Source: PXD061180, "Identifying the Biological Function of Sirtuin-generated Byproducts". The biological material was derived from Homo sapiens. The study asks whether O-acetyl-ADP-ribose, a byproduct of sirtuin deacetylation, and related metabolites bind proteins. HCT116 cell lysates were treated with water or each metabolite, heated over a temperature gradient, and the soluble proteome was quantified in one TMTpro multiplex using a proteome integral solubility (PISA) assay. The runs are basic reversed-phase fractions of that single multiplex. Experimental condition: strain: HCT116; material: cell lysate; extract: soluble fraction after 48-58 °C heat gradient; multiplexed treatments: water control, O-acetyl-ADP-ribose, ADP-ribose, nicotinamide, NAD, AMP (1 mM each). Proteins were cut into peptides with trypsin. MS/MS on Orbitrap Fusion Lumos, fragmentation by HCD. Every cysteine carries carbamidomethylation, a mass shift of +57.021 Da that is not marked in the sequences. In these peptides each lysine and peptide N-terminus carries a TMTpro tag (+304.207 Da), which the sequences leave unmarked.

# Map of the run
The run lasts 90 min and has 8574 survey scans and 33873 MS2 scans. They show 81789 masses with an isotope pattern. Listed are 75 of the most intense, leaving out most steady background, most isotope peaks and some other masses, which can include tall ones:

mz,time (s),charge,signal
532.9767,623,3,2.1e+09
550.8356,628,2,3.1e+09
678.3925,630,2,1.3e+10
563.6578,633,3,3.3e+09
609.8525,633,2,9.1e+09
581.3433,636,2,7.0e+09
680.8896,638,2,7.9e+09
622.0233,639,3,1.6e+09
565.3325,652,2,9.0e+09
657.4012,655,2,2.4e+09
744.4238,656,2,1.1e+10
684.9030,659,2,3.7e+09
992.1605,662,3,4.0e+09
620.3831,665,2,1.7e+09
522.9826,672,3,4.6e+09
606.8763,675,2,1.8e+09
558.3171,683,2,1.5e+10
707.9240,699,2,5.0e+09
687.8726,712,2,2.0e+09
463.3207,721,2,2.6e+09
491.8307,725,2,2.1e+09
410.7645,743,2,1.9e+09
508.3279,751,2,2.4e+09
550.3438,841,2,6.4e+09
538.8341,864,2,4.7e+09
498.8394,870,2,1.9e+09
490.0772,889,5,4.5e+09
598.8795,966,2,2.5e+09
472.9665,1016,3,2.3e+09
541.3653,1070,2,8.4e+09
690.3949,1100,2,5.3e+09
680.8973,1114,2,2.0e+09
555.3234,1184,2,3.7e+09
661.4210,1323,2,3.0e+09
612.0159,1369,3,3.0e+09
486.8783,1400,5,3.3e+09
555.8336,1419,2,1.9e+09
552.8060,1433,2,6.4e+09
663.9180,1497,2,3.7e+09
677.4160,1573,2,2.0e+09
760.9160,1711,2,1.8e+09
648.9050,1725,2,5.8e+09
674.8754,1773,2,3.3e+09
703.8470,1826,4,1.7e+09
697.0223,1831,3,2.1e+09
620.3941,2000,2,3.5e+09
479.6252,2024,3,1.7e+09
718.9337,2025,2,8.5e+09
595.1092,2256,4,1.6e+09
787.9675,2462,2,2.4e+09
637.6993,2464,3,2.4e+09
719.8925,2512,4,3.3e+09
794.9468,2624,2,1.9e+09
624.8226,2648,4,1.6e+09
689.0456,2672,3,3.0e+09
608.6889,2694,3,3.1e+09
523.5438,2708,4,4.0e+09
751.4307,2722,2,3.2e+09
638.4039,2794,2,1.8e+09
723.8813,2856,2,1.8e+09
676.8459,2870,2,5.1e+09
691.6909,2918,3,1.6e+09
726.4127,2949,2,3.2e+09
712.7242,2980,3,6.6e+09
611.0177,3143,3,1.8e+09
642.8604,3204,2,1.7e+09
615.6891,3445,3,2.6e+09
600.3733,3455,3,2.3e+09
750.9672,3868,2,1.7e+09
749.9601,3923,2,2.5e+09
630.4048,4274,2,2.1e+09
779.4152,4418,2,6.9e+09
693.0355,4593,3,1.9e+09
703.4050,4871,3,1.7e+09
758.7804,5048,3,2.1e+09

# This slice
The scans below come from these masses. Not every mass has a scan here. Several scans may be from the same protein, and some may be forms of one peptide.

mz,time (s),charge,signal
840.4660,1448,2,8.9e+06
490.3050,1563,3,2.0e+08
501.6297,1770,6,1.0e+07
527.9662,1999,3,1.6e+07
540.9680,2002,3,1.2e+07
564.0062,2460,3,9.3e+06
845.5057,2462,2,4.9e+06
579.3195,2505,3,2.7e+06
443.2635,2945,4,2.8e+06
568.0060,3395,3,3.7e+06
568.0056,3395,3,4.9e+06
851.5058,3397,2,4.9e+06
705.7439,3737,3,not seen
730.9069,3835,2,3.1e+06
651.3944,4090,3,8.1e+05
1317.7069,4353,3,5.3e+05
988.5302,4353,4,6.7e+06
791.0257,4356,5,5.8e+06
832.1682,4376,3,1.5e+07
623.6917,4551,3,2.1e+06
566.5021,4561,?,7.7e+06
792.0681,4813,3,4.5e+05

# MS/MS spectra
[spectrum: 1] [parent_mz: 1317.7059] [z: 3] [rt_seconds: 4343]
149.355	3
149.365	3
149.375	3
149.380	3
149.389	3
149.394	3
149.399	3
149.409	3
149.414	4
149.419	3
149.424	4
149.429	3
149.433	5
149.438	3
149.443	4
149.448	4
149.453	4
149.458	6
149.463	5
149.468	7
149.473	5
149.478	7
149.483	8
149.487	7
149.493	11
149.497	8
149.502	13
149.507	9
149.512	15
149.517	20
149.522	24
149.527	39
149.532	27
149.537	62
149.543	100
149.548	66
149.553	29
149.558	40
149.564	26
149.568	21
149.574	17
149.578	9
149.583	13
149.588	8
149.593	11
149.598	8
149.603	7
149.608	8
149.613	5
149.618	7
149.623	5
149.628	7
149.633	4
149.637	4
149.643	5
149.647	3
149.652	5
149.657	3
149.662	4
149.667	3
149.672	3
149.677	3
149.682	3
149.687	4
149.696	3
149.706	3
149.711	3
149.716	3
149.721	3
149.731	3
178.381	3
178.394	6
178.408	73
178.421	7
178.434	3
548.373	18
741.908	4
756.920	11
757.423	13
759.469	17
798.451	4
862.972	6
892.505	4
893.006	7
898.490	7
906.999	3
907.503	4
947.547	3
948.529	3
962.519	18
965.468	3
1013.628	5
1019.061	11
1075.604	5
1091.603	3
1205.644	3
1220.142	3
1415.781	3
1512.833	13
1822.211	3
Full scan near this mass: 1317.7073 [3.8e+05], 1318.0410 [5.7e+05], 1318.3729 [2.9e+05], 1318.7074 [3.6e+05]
Interpreted peaks: y2 (548.373) | y4 (759.469) | y6 (947.547) | y8 (1091.603) | y9 (1205.644) | y11 (1415.781) | y12 (1512.833) | y12++ (756.920) | b3 (1013.628) | b7++ (741.908) | b8++ (798.451) | b9++ (862.972) | b10++ (898.490) | b11++ (962.519) | b12++ (1019.061) | b13++ (1075.604) | b15++ (1220.142) | y12++ M+1 (757.423)
Sequences that fit: {"FEKPENEIEAQLICEPPINGSSTPNPK": "good"}
Protein: Protein NEDD1 (NEDD1, Q8NHV4)

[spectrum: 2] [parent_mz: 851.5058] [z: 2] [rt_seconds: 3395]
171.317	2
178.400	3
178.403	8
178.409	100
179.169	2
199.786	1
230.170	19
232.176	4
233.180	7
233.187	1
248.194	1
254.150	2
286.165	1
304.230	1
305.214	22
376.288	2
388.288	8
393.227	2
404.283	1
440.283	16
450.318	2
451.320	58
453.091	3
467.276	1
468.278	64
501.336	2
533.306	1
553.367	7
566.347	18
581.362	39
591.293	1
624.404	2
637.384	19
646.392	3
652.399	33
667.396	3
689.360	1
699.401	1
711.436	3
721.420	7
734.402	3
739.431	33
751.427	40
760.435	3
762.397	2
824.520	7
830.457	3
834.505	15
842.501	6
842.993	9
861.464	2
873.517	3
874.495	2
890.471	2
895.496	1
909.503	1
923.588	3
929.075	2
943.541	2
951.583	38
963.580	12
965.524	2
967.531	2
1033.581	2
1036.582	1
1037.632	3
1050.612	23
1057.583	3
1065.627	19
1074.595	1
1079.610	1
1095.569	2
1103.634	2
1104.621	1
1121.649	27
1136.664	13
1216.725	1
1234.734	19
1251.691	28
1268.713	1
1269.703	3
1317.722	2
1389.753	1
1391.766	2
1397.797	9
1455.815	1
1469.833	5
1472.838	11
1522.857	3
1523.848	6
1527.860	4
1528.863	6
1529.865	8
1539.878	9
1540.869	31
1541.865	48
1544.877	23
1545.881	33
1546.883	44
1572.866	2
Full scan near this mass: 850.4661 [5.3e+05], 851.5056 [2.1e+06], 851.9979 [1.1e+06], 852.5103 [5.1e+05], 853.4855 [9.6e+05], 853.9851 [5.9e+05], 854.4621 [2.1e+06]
Interpreted peaks: y1 (451.320) | y2 (566.347) | y3 (637.384) | y4 (751.427) | y6 (963.580) | y7 (1050.612) | y8 (1121.649) | y9 (1234.734) | b1 (468.278) | b2 (581.362) | b3 (652.399) | b4 (739.431) | b6 (951.583) | b7 (1065.627) | b8 (1136.664) | b9 (1251.691) | y4-NH3 (734.402) | y7-NH3 (1033.581) | y8-H2O (1103.634) | y8-NH3 (1104.621) | y9-H2O (1216.725) | b4-H2O (721.420) | b5-H2O (834.505) | a1 (440.283) | a2 (553.367) | a3 (624.404) | a4 (711.436) | a6 (923.588) | a7 (1037.632) | parent-H2O++ (842.501) | parent-NH3++ (842.993) | intact tag (305.214)
Sequences that fit: {"YIASLVNADK": "firm"}
Protein: Vacuolar protein sorting-associated protein 33B (VPS33B, Q9H267)

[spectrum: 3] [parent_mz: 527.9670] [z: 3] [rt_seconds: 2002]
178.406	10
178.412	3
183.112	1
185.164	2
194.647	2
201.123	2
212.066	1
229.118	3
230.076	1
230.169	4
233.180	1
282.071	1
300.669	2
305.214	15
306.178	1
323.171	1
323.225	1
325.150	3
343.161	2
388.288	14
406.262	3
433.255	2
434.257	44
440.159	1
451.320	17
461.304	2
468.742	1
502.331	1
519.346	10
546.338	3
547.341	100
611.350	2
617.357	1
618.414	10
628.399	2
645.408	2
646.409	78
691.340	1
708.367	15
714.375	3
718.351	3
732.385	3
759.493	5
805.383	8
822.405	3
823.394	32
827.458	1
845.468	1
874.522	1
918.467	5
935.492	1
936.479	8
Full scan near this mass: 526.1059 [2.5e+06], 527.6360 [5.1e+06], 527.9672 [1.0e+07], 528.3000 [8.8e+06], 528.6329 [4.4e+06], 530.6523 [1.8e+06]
Interpreted peaks: y1 (451.320) | y2 (611.350) | y2++ (306.178) | y3 (708.367) | y4 (823.394) | y5 (936.479) | y5++ (468.742) | b1 (434.257) | b2 (547.341) | b3 (646.409) | b4 (759.493) | b5 (874.522) | y3-NH3 (691.340) | y4-H2O (805.383) | y5-H2O (918.467) | b3-H2O (628.399) | a1 (406.262) | a2 (519.346) | a3 (618.414) | int. LD-CO (201.123) | int. LD (229.118) | intact tag (305.214)
Sequences that fit: {"ELVLDN[-17.0265]CK": "good"}
Protein: Acidic leucine-rich nuclear phosphoprotein 32 family member B (ANP32B, Q92688)

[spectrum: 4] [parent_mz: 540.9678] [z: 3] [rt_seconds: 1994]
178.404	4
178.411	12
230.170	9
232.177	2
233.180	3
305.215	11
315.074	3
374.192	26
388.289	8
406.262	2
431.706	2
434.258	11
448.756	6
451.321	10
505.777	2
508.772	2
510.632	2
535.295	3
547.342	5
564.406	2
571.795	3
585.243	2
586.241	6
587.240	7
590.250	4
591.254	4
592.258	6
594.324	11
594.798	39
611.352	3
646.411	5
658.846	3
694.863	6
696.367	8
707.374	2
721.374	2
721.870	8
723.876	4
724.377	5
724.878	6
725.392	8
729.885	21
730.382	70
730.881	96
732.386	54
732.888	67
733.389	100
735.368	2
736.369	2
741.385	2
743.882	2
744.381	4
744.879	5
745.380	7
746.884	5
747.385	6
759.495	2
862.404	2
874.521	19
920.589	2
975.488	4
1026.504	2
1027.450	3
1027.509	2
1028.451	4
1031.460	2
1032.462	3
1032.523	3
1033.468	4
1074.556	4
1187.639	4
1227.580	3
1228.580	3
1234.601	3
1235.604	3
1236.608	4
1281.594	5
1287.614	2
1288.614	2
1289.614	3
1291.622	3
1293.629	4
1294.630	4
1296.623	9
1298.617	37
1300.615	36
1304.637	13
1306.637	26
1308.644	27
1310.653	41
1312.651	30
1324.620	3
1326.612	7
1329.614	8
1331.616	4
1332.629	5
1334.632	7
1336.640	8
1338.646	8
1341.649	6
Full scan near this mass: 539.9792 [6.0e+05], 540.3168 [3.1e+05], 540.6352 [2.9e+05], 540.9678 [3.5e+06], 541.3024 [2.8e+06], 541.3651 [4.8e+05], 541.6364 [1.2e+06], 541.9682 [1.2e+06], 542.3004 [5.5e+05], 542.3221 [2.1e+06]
Interpreted peaks: no assignments
Sequences that fit: unidentified

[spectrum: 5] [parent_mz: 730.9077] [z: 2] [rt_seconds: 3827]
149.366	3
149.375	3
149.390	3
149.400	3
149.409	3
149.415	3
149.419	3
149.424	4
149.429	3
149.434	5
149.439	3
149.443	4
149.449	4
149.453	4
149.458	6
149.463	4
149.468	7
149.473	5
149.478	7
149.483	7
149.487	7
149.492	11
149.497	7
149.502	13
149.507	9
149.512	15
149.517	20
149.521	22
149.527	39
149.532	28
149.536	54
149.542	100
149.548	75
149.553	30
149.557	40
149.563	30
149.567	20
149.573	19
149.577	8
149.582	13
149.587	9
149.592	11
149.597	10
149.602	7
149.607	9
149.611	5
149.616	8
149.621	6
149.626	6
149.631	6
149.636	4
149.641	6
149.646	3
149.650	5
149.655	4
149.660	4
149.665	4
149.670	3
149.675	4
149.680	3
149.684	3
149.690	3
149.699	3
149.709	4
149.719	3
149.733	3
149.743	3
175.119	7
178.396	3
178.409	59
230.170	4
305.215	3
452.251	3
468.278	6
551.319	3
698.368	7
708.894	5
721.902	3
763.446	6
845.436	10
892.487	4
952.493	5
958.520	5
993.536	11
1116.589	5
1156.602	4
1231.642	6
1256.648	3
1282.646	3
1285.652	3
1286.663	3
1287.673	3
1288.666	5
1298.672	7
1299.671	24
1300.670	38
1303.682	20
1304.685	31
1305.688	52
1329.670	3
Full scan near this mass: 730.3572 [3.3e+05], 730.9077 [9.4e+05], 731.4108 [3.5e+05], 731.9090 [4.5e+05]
Interpreted peaks: y1 (175.119) | y7 (763.446) | y8 (892.487) | y9 (993.536) | b1 (468.278) | b3 (698.368) | b4 (845.436) | b5 (958.520) | b7 (1116.589) | b2-H2O (551.319) | parent-H2O++ (721.902) | intact tag (305.215)
Sequences that fit: {"YTEFLTGLGR": "good"}
Protein: Tuberin (TSC2, P49815)

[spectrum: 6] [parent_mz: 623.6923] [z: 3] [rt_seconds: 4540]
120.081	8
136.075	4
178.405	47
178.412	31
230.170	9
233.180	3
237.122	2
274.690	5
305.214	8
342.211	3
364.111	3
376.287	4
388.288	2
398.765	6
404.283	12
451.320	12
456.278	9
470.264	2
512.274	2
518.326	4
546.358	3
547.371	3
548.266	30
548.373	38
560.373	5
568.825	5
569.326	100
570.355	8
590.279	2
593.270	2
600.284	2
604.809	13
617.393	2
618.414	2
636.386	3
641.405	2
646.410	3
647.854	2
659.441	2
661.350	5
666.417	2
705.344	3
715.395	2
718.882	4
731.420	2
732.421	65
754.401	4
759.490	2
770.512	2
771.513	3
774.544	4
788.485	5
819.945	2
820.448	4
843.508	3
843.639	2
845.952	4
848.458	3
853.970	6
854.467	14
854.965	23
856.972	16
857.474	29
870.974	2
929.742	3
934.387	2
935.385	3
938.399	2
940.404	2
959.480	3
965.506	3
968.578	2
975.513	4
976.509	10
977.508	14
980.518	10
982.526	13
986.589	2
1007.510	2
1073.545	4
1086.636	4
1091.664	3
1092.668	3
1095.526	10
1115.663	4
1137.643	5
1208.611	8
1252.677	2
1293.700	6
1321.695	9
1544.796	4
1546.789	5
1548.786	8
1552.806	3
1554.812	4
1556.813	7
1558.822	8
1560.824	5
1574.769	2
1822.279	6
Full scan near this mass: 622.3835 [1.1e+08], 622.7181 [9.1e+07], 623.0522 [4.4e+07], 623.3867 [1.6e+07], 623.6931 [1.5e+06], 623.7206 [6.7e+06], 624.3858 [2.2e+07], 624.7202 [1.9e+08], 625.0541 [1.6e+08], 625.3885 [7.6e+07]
Interpreted peaks: y1 (451.320) | y2 (548.373) | y2++ (274.690) | y4 (774.544) | y7 (1137.643) | y7++ (569.326) | y8 (1252.677) | b1 (404.283) | b2 (518.326) | b3 (617.393) | b4 (732.421) | b7 (1095.526) | b8 (1208.611) | b9 (1321.695) | b4-NH3 (715.395) | a1 (376.287) | a9 (1293.700) | int. DPE[+21.9819] (364.111) | int. PE[+21.9819]DLI (590.279) | intact tag (305.214)
Sequences that fit: {"VNVDPEDLIPK with a sodium ion in place of a proton (+21.982 Da); the site is not settled": "good"}
Protein: Ribosome biogenesis protein BOP1 (BOP1, Q14137)

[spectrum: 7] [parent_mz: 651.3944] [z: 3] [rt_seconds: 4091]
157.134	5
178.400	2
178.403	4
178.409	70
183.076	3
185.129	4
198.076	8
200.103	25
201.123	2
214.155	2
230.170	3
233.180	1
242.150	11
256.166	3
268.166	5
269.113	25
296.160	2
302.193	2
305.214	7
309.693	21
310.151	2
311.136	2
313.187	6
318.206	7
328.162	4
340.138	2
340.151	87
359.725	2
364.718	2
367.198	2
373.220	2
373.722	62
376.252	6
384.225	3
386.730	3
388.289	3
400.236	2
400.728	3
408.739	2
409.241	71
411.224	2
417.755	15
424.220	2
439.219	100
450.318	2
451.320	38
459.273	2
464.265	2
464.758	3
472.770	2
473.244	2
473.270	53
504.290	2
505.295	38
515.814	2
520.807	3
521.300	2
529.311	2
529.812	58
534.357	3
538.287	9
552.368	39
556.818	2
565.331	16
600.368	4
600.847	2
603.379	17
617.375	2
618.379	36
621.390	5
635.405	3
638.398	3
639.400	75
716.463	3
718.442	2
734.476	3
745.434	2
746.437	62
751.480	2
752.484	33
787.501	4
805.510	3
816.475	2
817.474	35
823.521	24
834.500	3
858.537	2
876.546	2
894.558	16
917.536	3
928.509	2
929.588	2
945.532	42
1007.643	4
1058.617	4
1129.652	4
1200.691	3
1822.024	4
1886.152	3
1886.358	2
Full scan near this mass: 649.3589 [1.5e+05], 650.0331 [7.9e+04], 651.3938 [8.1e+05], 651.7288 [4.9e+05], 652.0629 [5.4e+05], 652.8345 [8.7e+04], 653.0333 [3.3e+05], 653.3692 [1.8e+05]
Interpreted peaks: y1 (451.320) | y2 (552.368) | y3 (639.400) | y4 (752.484) | y5 (823.521) | y6 (894.558) | y7 (1007.643) | b1 (376.252) | b2 (505.295) | b3 (618.379) | b4 (746.437) | b5 (817.474) | b6 (945.532) | b7 (1058.617) | b8 (1129.652) | b9 (1200.691) | y2-H2O (534.357) | y3-H2O (621.390) | y4-H2O (734.476) | y5-H2O (805.510) | y6-H2O (876.546) | b3-H2O (600.368) | b6-NH3 (928.509) | a4 (718.442) | a6 (917.536) | int. LAA (256.166) | int. LQA (313.187) | int. QAQ (328.162) | int. AQLA (384.225) | intact tag (305.214)
Sequences that fit: {"AELQAQLAALSTK": "firm"}
Protein: Golgin subfamily A member 3 (GOLGA3, Q08378)

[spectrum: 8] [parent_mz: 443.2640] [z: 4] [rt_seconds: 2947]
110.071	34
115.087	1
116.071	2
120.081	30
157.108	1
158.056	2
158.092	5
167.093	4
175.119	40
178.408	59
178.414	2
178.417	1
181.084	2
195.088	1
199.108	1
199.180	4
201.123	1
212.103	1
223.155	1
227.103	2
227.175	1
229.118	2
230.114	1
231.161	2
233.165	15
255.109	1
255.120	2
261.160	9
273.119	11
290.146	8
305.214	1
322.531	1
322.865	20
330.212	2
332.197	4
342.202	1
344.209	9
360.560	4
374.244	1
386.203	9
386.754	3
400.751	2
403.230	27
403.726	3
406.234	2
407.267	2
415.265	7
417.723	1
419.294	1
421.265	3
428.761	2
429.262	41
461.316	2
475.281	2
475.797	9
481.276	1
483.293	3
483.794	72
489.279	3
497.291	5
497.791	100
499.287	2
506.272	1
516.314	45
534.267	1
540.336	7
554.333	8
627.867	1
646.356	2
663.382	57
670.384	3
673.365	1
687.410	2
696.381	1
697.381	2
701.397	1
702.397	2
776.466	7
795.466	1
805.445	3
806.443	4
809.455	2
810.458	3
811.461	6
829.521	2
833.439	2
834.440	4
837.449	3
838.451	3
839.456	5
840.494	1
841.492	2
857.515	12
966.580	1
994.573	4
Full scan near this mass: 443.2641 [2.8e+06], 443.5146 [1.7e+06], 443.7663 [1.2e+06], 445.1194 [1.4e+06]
Interpreted peaks: y1 (175.119) | y2 (290.146) | y3 (403.230) | y4 (516.314) | y5 (663.382) | y5++ (332.197) | y6 (776.466) | b1 (461.316) | b1++ (231.161) | b3 (687.410) | b3++ (344.209) | b4++ (400.751) | b5 (857.515) | b5++ (429.262) | b6 (994.573) | b6++ (497.791) | b7++ (554.333) | b8++ (627.867) | y1-H2O (157.108) | y1-NH3 (158.092) | y2-NH3 (273.119) | y3-NH3 (386.203) | y4-NH3 (499.287) | y5-NH3 (646.356) | b3-NH3 (670.384) | b5-NH3 (840.494) | b6-NH3++ (489.279) | a5 (829.521) | a6 (966.580) | int. GH-CO (167.093) | int. GH (195.088) | int. PE-CO (199.108) | int. LL-CO (199.180) | int. LD-CO (201.123) | int. PE (227.103) | int. LL (227.175) | int. LD (229.118) | int. IF-CO (233.165) | int. IF (261.160) | int. LLD (342.202) | int. IFL (374.244) | int. PEIGH (534.267) | imm. H (110.071) | imm. F (120.081) | intact tag (305.214) | b5-NH3 M+1 (841.492)
Sequences that fit: {"RPEIGHIFLLDR": "firm"}
Protein: Vacuolar protein sorting-associated protein 33B (VPS33B, Q9H267)

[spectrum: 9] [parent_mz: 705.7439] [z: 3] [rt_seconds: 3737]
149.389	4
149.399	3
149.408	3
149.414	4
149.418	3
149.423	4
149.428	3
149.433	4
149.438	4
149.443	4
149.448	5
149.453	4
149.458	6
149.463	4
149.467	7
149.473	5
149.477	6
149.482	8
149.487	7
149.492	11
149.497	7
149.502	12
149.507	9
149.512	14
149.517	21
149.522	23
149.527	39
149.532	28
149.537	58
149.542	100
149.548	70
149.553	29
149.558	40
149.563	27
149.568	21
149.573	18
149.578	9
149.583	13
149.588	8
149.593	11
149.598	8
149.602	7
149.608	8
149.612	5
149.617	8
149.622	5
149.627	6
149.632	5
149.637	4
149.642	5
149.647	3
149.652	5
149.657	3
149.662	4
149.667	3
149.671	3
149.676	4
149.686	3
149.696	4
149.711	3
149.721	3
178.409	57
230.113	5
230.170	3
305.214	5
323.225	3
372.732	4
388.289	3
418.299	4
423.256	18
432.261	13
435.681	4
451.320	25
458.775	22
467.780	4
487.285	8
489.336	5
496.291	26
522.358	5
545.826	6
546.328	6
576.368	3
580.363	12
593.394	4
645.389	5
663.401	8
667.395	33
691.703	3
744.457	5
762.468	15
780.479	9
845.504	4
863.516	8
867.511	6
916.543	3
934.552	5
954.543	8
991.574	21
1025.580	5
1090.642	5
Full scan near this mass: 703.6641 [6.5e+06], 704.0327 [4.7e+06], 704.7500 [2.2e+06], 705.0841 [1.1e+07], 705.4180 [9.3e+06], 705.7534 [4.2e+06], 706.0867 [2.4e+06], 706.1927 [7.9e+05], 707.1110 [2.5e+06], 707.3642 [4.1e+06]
Interpreted peaks: y1 (451.320) | y2 (580.363) | y3 (667.395) | y4 (780.479) | y5 (867.511) | y6 (954.543) | y7 (1025.580) | b1 (418.299) | b2 (489.336) | b3 (576.368) | b4 (663.401) | b5 (762.468) | b6 (863.516) | b7 (934.552) | b8 (991.574) | b9 (1090.642) | b4-H2O (645.389) | b5-H2O (744.457) | b6-H2O (845.504) | b7-H2O (916.543) | intact tag (305.214)
Sequences that fit: {"IASSVTAGVASSLSEK": "firm"}
Protein: Protein NEDD1 (NEDD1, Q8NHV4)

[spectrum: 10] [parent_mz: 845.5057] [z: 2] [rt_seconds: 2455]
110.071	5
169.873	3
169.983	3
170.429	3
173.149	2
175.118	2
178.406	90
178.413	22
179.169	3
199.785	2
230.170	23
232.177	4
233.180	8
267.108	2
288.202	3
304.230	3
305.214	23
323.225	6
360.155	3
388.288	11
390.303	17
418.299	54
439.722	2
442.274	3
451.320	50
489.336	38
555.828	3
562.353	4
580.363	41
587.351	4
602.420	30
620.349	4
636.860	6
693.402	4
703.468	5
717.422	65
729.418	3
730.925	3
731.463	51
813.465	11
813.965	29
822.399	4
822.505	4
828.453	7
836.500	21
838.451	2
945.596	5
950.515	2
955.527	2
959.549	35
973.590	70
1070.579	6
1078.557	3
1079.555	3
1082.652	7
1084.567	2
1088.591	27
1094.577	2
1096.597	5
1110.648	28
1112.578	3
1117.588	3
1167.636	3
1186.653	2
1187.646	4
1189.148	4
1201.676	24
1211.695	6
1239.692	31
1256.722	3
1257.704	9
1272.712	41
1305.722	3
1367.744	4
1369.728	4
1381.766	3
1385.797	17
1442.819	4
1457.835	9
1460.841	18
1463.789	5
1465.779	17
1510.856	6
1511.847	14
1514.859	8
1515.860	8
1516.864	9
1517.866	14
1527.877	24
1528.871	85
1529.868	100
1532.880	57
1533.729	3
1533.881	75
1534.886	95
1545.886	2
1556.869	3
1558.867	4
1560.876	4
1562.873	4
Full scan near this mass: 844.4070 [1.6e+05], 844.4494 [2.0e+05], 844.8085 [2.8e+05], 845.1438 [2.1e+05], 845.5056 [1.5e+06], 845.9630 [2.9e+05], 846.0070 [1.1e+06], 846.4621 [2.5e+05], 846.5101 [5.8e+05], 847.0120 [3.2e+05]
Interpreted peaks: y1 (451.320) | y2 (580.363) | y3 (717.422) | y5 (959.549) | y6 (1088.591) | y7 (1201.676) | y8 (1272.712) | y8++ (636.860) | b1 (418.299) | b2 (489.336) | b3 (602.420) | b4 (731.463) | b6 (973.590) | b7 (1110.648) | b7++ (555.828) | b8 (1239.692) | b8++ (620.349) | y2-H2O (562.353) | y4-H2O (828.453) | y6-H2O (1070.579) | a1 (390.303) | a4 (703.468) | a6 (945.596) | a7 (1082.652) | a8 (1211.695) | parent-H2O++ (836.500) | int. EH (267.108) | imm. H (110.071) | intact tag (305.214)
Sequences that fit: {"LALELEHEK": "firm"}
Protein: Golgin subfamily A member 3 (GOLGA3, Q08378)

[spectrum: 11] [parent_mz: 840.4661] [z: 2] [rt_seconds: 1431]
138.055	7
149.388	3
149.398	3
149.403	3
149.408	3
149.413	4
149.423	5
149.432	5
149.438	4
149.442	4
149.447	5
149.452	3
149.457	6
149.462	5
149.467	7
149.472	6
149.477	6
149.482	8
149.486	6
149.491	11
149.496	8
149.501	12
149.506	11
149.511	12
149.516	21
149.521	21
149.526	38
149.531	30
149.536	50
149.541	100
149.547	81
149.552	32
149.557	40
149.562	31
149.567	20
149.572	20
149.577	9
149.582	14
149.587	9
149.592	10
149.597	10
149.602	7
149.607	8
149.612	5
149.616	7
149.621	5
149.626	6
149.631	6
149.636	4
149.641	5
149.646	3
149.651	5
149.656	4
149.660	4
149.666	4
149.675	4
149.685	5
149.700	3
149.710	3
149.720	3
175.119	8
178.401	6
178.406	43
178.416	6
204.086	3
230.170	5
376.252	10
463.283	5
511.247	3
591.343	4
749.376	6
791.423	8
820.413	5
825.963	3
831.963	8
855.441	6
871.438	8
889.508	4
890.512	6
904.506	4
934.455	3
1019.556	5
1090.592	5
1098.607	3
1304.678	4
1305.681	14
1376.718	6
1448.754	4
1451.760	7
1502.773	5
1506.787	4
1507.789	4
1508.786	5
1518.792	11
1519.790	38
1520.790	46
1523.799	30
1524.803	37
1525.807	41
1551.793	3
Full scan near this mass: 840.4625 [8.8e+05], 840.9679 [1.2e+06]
Interpreted peaks: y1 (175.119) | y8 (889.508) | y12 (1304.678) | b1 (376.252) | b2 (463.283) | b3 (591.343) | b5 (791.423) | b6 (904.506)
Sequences that fit: {"ASQAEISSLQSVR": "good"}
Protein: Golgin subfamily A member 3 (GOLGA3, Q08378)

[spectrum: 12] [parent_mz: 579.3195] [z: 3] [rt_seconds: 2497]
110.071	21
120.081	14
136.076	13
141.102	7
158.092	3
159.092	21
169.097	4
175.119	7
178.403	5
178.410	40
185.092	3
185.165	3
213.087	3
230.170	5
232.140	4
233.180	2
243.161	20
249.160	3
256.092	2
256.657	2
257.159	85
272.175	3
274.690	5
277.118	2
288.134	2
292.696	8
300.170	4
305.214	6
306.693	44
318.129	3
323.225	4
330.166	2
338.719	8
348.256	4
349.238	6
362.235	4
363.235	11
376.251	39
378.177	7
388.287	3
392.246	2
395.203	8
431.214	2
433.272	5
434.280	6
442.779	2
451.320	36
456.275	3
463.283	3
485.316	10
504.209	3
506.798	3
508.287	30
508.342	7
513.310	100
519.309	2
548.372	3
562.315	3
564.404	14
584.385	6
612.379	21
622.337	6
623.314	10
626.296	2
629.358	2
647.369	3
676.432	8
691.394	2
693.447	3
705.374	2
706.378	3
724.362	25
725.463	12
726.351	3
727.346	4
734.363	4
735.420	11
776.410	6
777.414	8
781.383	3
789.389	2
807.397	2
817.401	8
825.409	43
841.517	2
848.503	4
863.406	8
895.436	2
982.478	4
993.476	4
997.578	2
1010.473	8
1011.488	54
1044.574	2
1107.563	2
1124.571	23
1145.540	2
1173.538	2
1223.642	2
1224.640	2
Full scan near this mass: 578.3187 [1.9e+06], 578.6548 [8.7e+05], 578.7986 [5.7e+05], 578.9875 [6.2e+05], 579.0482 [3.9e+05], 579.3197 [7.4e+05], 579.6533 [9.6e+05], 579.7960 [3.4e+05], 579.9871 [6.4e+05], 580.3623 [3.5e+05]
Interpreted peaks: y1 (175.119) | y2 (232.140) | y3 (395.203) | y4 (508.287) | y5 (623.314) | y6 (724.362) | y7 (825.409) | y8 (1011.488) | y9 (1124.571) | y10 (1223.642) | b1 (376.251) | b2 (513.310) | b2++ (257.159) | b3 (612.379) | b3++ (306.693) | b4 (725.463) | b4++ (363.235) | b5++ (456.275) | b6++ (506.798) | y1-NH3 (158.092) | y3-NH3 (378.177) | y7-H2O (807.397) | y8-H2O (993.476) | a1 (348.256) | a2 (485.316) | a3 (584.385) | int. LW-CO (272.175) | int. WT (288.134) | int. LW (300.170) | int. TTD (318.129) | int. TDI (330.166) | int. TTDI (431.214) | int. WTTD (504.209) | imm. H (110.071) | imm. Y (136.076) | imm. W (159.092) | intact tag (305.214) | y10 M+1 (1224.640)
Sequences that fit: {"AHVLWTTDIYGR": "firm"}
Protein: Leucine-rich repeat-containing protein 14 (LRRC14, Q15048)

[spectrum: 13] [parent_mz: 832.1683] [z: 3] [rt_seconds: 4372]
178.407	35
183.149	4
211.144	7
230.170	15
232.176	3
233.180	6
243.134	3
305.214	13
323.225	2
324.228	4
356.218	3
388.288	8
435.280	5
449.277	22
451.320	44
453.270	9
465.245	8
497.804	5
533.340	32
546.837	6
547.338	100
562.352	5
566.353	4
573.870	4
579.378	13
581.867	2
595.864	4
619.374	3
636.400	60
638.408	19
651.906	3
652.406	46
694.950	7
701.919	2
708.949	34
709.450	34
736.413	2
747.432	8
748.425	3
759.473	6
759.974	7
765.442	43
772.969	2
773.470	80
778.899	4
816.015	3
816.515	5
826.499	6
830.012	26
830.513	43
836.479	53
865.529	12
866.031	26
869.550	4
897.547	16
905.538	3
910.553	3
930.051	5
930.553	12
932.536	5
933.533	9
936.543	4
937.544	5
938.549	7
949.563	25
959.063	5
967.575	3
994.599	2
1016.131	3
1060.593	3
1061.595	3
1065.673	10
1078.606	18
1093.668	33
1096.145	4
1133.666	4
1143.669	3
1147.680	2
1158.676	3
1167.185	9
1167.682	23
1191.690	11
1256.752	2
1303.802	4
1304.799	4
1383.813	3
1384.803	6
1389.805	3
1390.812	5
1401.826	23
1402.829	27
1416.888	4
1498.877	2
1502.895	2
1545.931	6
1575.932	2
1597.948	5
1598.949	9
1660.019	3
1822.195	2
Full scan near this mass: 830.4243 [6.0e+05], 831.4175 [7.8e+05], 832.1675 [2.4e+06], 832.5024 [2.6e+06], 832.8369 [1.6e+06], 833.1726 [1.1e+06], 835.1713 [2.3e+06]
Interpreted peaks: y1 (451.320) | y2 (579.378) | y3 (636.400) | y4 (765.442) | y5 (836.479) | y6 (949.563) | y7 (1078.606) | y8 (1191.690) | y10 (1401.826) | y12 (1597.948) | b1 (465.245) | b2 (897.547) | b2++ (449.277) | b3 (994.599) | b3++ (497.804) | b4 (1093.668) | b4++ (547.338) | b5++ (595.864) | b6 (1303.802) | b6++ (652.406) | b7 (1416.888) | b7++ (708.949) | b8 (1545.931) | b8++ (773.470) | b9++ (830.012) | b10++ (865.529) | b11++ (930.051) | y2-NH3 (562.352) | y3-NH3 (619.374) | y4-H2O (747.432) | y6-NH3 (932.536) | y7-H2O (1060.593) | y10-H2O (1383.813) | y10-NH3 (1384.803) | a2 (869.550) | a4 (1065.673) | parent-NH3+++ (826.499) | int. PL-CO (183.149) | int. PL (211.144) | int. LE (243.134) | int. PLL (324.228) | int. LLE (356.218) | int. PLLE (453.270) | int. PLLEL (566.353) | intact tag (305.214) | b7++ M+1 (709.450) | b9++ M+1 (830.513) | y7-H2O M+1 (1061.595) | b6 M+1 (1304.799) | y10 M+1 (1402.829) | y12 M+1 (1598.949)
Sequences that fit: {"CKPVPLLELAEGQK": "firm"}
Protein: Protein NEDD1 (NEDD1, Q8NHV4)

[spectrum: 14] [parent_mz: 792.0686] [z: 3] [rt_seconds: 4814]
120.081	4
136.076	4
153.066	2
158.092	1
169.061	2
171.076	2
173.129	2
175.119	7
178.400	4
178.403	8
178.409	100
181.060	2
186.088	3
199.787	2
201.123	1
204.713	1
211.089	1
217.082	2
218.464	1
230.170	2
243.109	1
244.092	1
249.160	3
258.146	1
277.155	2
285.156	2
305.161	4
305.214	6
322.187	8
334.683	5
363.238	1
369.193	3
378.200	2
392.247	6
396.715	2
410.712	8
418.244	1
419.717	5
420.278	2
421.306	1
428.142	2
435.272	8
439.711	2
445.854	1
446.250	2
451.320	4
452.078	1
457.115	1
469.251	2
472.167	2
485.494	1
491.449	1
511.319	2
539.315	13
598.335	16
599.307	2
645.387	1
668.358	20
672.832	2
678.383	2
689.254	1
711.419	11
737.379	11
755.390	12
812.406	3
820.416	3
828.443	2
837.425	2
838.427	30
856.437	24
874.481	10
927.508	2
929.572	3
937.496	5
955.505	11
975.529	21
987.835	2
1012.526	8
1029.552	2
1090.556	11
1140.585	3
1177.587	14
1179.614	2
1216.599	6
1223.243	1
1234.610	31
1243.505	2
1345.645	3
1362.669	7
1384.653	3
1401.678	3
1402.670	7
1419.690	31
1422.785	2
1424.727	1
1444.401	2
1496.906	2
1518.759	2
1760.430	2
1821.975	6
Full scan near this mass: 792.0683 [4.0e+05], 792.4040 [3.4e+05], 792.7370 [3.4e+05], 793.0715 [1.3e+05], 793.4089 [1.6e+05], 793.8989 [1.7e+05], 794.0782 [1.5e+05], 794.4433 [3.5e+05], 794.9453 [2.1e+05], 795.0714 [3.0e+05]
Interpreted peaks: y1 (175.119) | y2 (322.187) | y3 (435.272) | y4 (598.335) | y5 (711.419) | y6 (874.481) | y7 (975.529) | y8 (1090.556) | y9 (1177.587) | y10 (1234.610) | y11 (1362.669) | y12 (1419.690) | y13 (1518.759) | b1 (392.247) | b2 (539.315) | b3 (668.358) | b4 (755.390) | b5 (856.437) | b6 (955.505) | b7 (1012.526) | b8 (1140.585) | y1-NH3 (158.092) | y2-NH3 (305.161) | y3-NH3 (418.244) | y10-H2O (1216.599) | y11-NH3 (1345.645) | y11-H2O++ (672.832) | y12-H2O (1401.678) | y12-NH3 (1402.670) | b4-H2O (737.379) | b5-H2O (838.427) | b6-H2O (937.496) | a2 (511.319) | a5 (828.443) | a6 (927.508) | int. TV-CO (173.129) | int. GQ (186.088) | int. TV (201.123) | int. ES (217.082) | int. GQG (243.109) | int. YI-CO (249.160) | int. TVG (258.146) | int. YI (277.155) | int. VGQ (285.156) | int. TYI (378.200) | imm. F (120.081) | imm. Y (136.076) | intact tag (305.214)
Sequences that fit: {"SFESTVGQGSDTYIYIFR": "firm"}
Protein: Cation-dependent mannose-6-phosphate receptor (M6PR, P20645)

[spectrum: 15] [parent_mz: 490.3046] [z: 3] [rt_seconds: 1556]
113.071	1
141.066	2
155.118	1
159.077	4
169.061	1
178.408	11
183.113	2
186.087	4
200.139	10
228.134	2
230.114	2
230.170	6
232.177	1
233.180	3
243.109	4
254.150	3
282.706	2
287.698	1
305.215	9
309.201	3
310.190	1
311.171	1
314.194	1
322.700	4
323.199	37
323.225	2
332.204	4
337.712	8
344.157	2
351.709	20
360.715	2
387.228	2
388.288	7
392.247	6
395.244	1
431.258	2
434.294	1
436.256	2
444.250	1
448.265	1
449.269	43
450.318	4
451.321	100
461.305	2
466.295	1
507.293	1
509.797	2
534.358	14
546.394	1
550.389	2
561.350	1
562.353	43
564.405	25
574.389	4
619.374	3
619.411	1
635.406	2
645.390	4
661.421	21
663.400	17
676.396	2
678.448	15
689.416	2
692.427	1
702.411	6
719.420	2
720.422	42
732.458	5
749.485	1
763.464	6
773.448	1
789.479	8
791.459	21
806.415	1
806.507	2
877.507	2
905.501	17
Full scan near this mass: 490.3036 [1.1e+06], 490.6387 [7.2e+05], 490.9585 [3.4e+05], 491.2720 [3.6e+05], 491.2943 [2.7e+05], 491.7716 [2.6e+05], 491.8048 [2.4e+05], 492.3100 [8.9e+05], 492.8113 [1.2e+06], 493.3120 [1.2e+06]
Interpreted peaks: y1 (451.321) | y2 (564.405) | y2++ (282.706) | y3 (678.448) | y4 (749.485) | y5 (806.507) | b1 (392.247) | b2 (449.269) | b3 (562.353) | b4 (663.400) | b5 (720.422) | b6 (791.459) | b7 (905.501) | y1-NH3 (434.294) | y2-H2O (546.394) | y3-NH3 (661.421) | y4-NH3 (732.458) | y5-NH3 (789.479) | y5-NH3++ (395.244) | b2-H2O (431.258) | b4-H2O (645.390) | b5-H2O (702.411) | b6-H2O (773.448) | a3 (534.358) | a4 (635.406) | a5 (692.427) | a6 (763.464) | a7 (877.507) | int. TG-H2O (141.066) | int. TG (159.077) | int. AN (186.087) | int. NI-CO (200.139) | int. NI (228.134) | int. TGA (230.114) | int. GAN (243.109) | int. TGAN (344.157) | intact tag (305.215)
Sequences that fit: {"SGLTGANIK": "tentative", "SGLTGANLK": "tentative"}
Protein: Eukaryotic peptide chain release factor GTP-binding subunit ERF3A (GSPT1, P15170) (or a close relative)

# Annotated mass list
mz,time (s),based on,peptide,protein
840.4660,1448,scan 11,ASQAEISSLQSVR,GOLGA3
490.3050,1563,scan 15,SGLTGANIK (I or L uncertain),GSPT1 (or a close relative)
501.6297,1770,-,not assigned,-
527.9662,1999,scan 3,ELVLDN[-17.0265]CK,ANP32B
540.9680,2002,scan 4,not assigned,-
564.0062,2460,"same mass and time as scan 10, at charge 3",LALELEHEK,GOLGA3
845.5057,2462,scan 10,LALELEHEK,GOLGA3
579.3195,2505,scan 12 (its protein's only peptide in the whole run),AHVLWTTDIYGR,LRRC14 (rests on one peptide)
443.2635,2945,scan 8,RPEIGHIFLLDR,VPS33B
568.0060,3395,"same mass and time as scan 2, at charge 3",YIASLVNADK,VPS33B
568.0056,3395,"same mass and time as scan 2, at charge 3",YIASLVNADK,VPS33B
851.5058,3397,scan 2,YIASLVNADK,VPS33B
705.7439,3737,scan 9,IASSVTAGVASSLSEK,NEDD1
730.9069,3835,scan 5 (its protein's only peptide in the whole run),YTEFLTGLGR,TSC2 (rests on one peptide)
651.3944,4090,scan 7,AELQAQLAALSTK,GOLGA3
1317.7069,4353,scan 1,FEKPENEIEAQLICEPPINGSSTPNPK,NEDD1
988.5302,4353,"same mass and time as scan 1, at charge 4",FEKPENEIEAQLICEPPINGSSTPNPK,NEDD1
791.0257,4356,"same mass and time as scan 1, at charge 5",FEKPENEIEAQLICEPPINGSSTPNPK,NEDD1
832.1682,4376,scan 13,CKPVPLLELAEGQK,NEDD1
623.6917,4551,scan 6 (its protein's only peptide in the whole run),"VNVDPEDLIPK plus a sodium ion in place of a proton (+21.982 Da), site not determined",BOP1 (rests on one peptide)
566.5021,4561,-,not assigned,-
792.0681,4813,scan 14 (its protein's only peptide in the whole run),SFESTVGQGSDTYIYIFR,M6PR (rests on one peptide)

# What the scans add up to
- Scans 1, 9 and 13: 3 peptides of Protein NEDD1 (NEDD1, Q8NHV4). These scans cover residues 66-79 and 528-570 of its 660 residues.
- Scans 2 and 8: 2 peptides of Vacuolar protein sorting-associated protein 33B (VPS33B, Q9H267). These scans cover residues 94-103 and 222-233 of its 617 residues.
- Scans 7, 10 and 11: 3 peptides of Golgin subfamily A member 3 (GOLGA3, Q08378). These scans cover residues 436-448, 563-575 and 1110-1118 of its 1498 residues.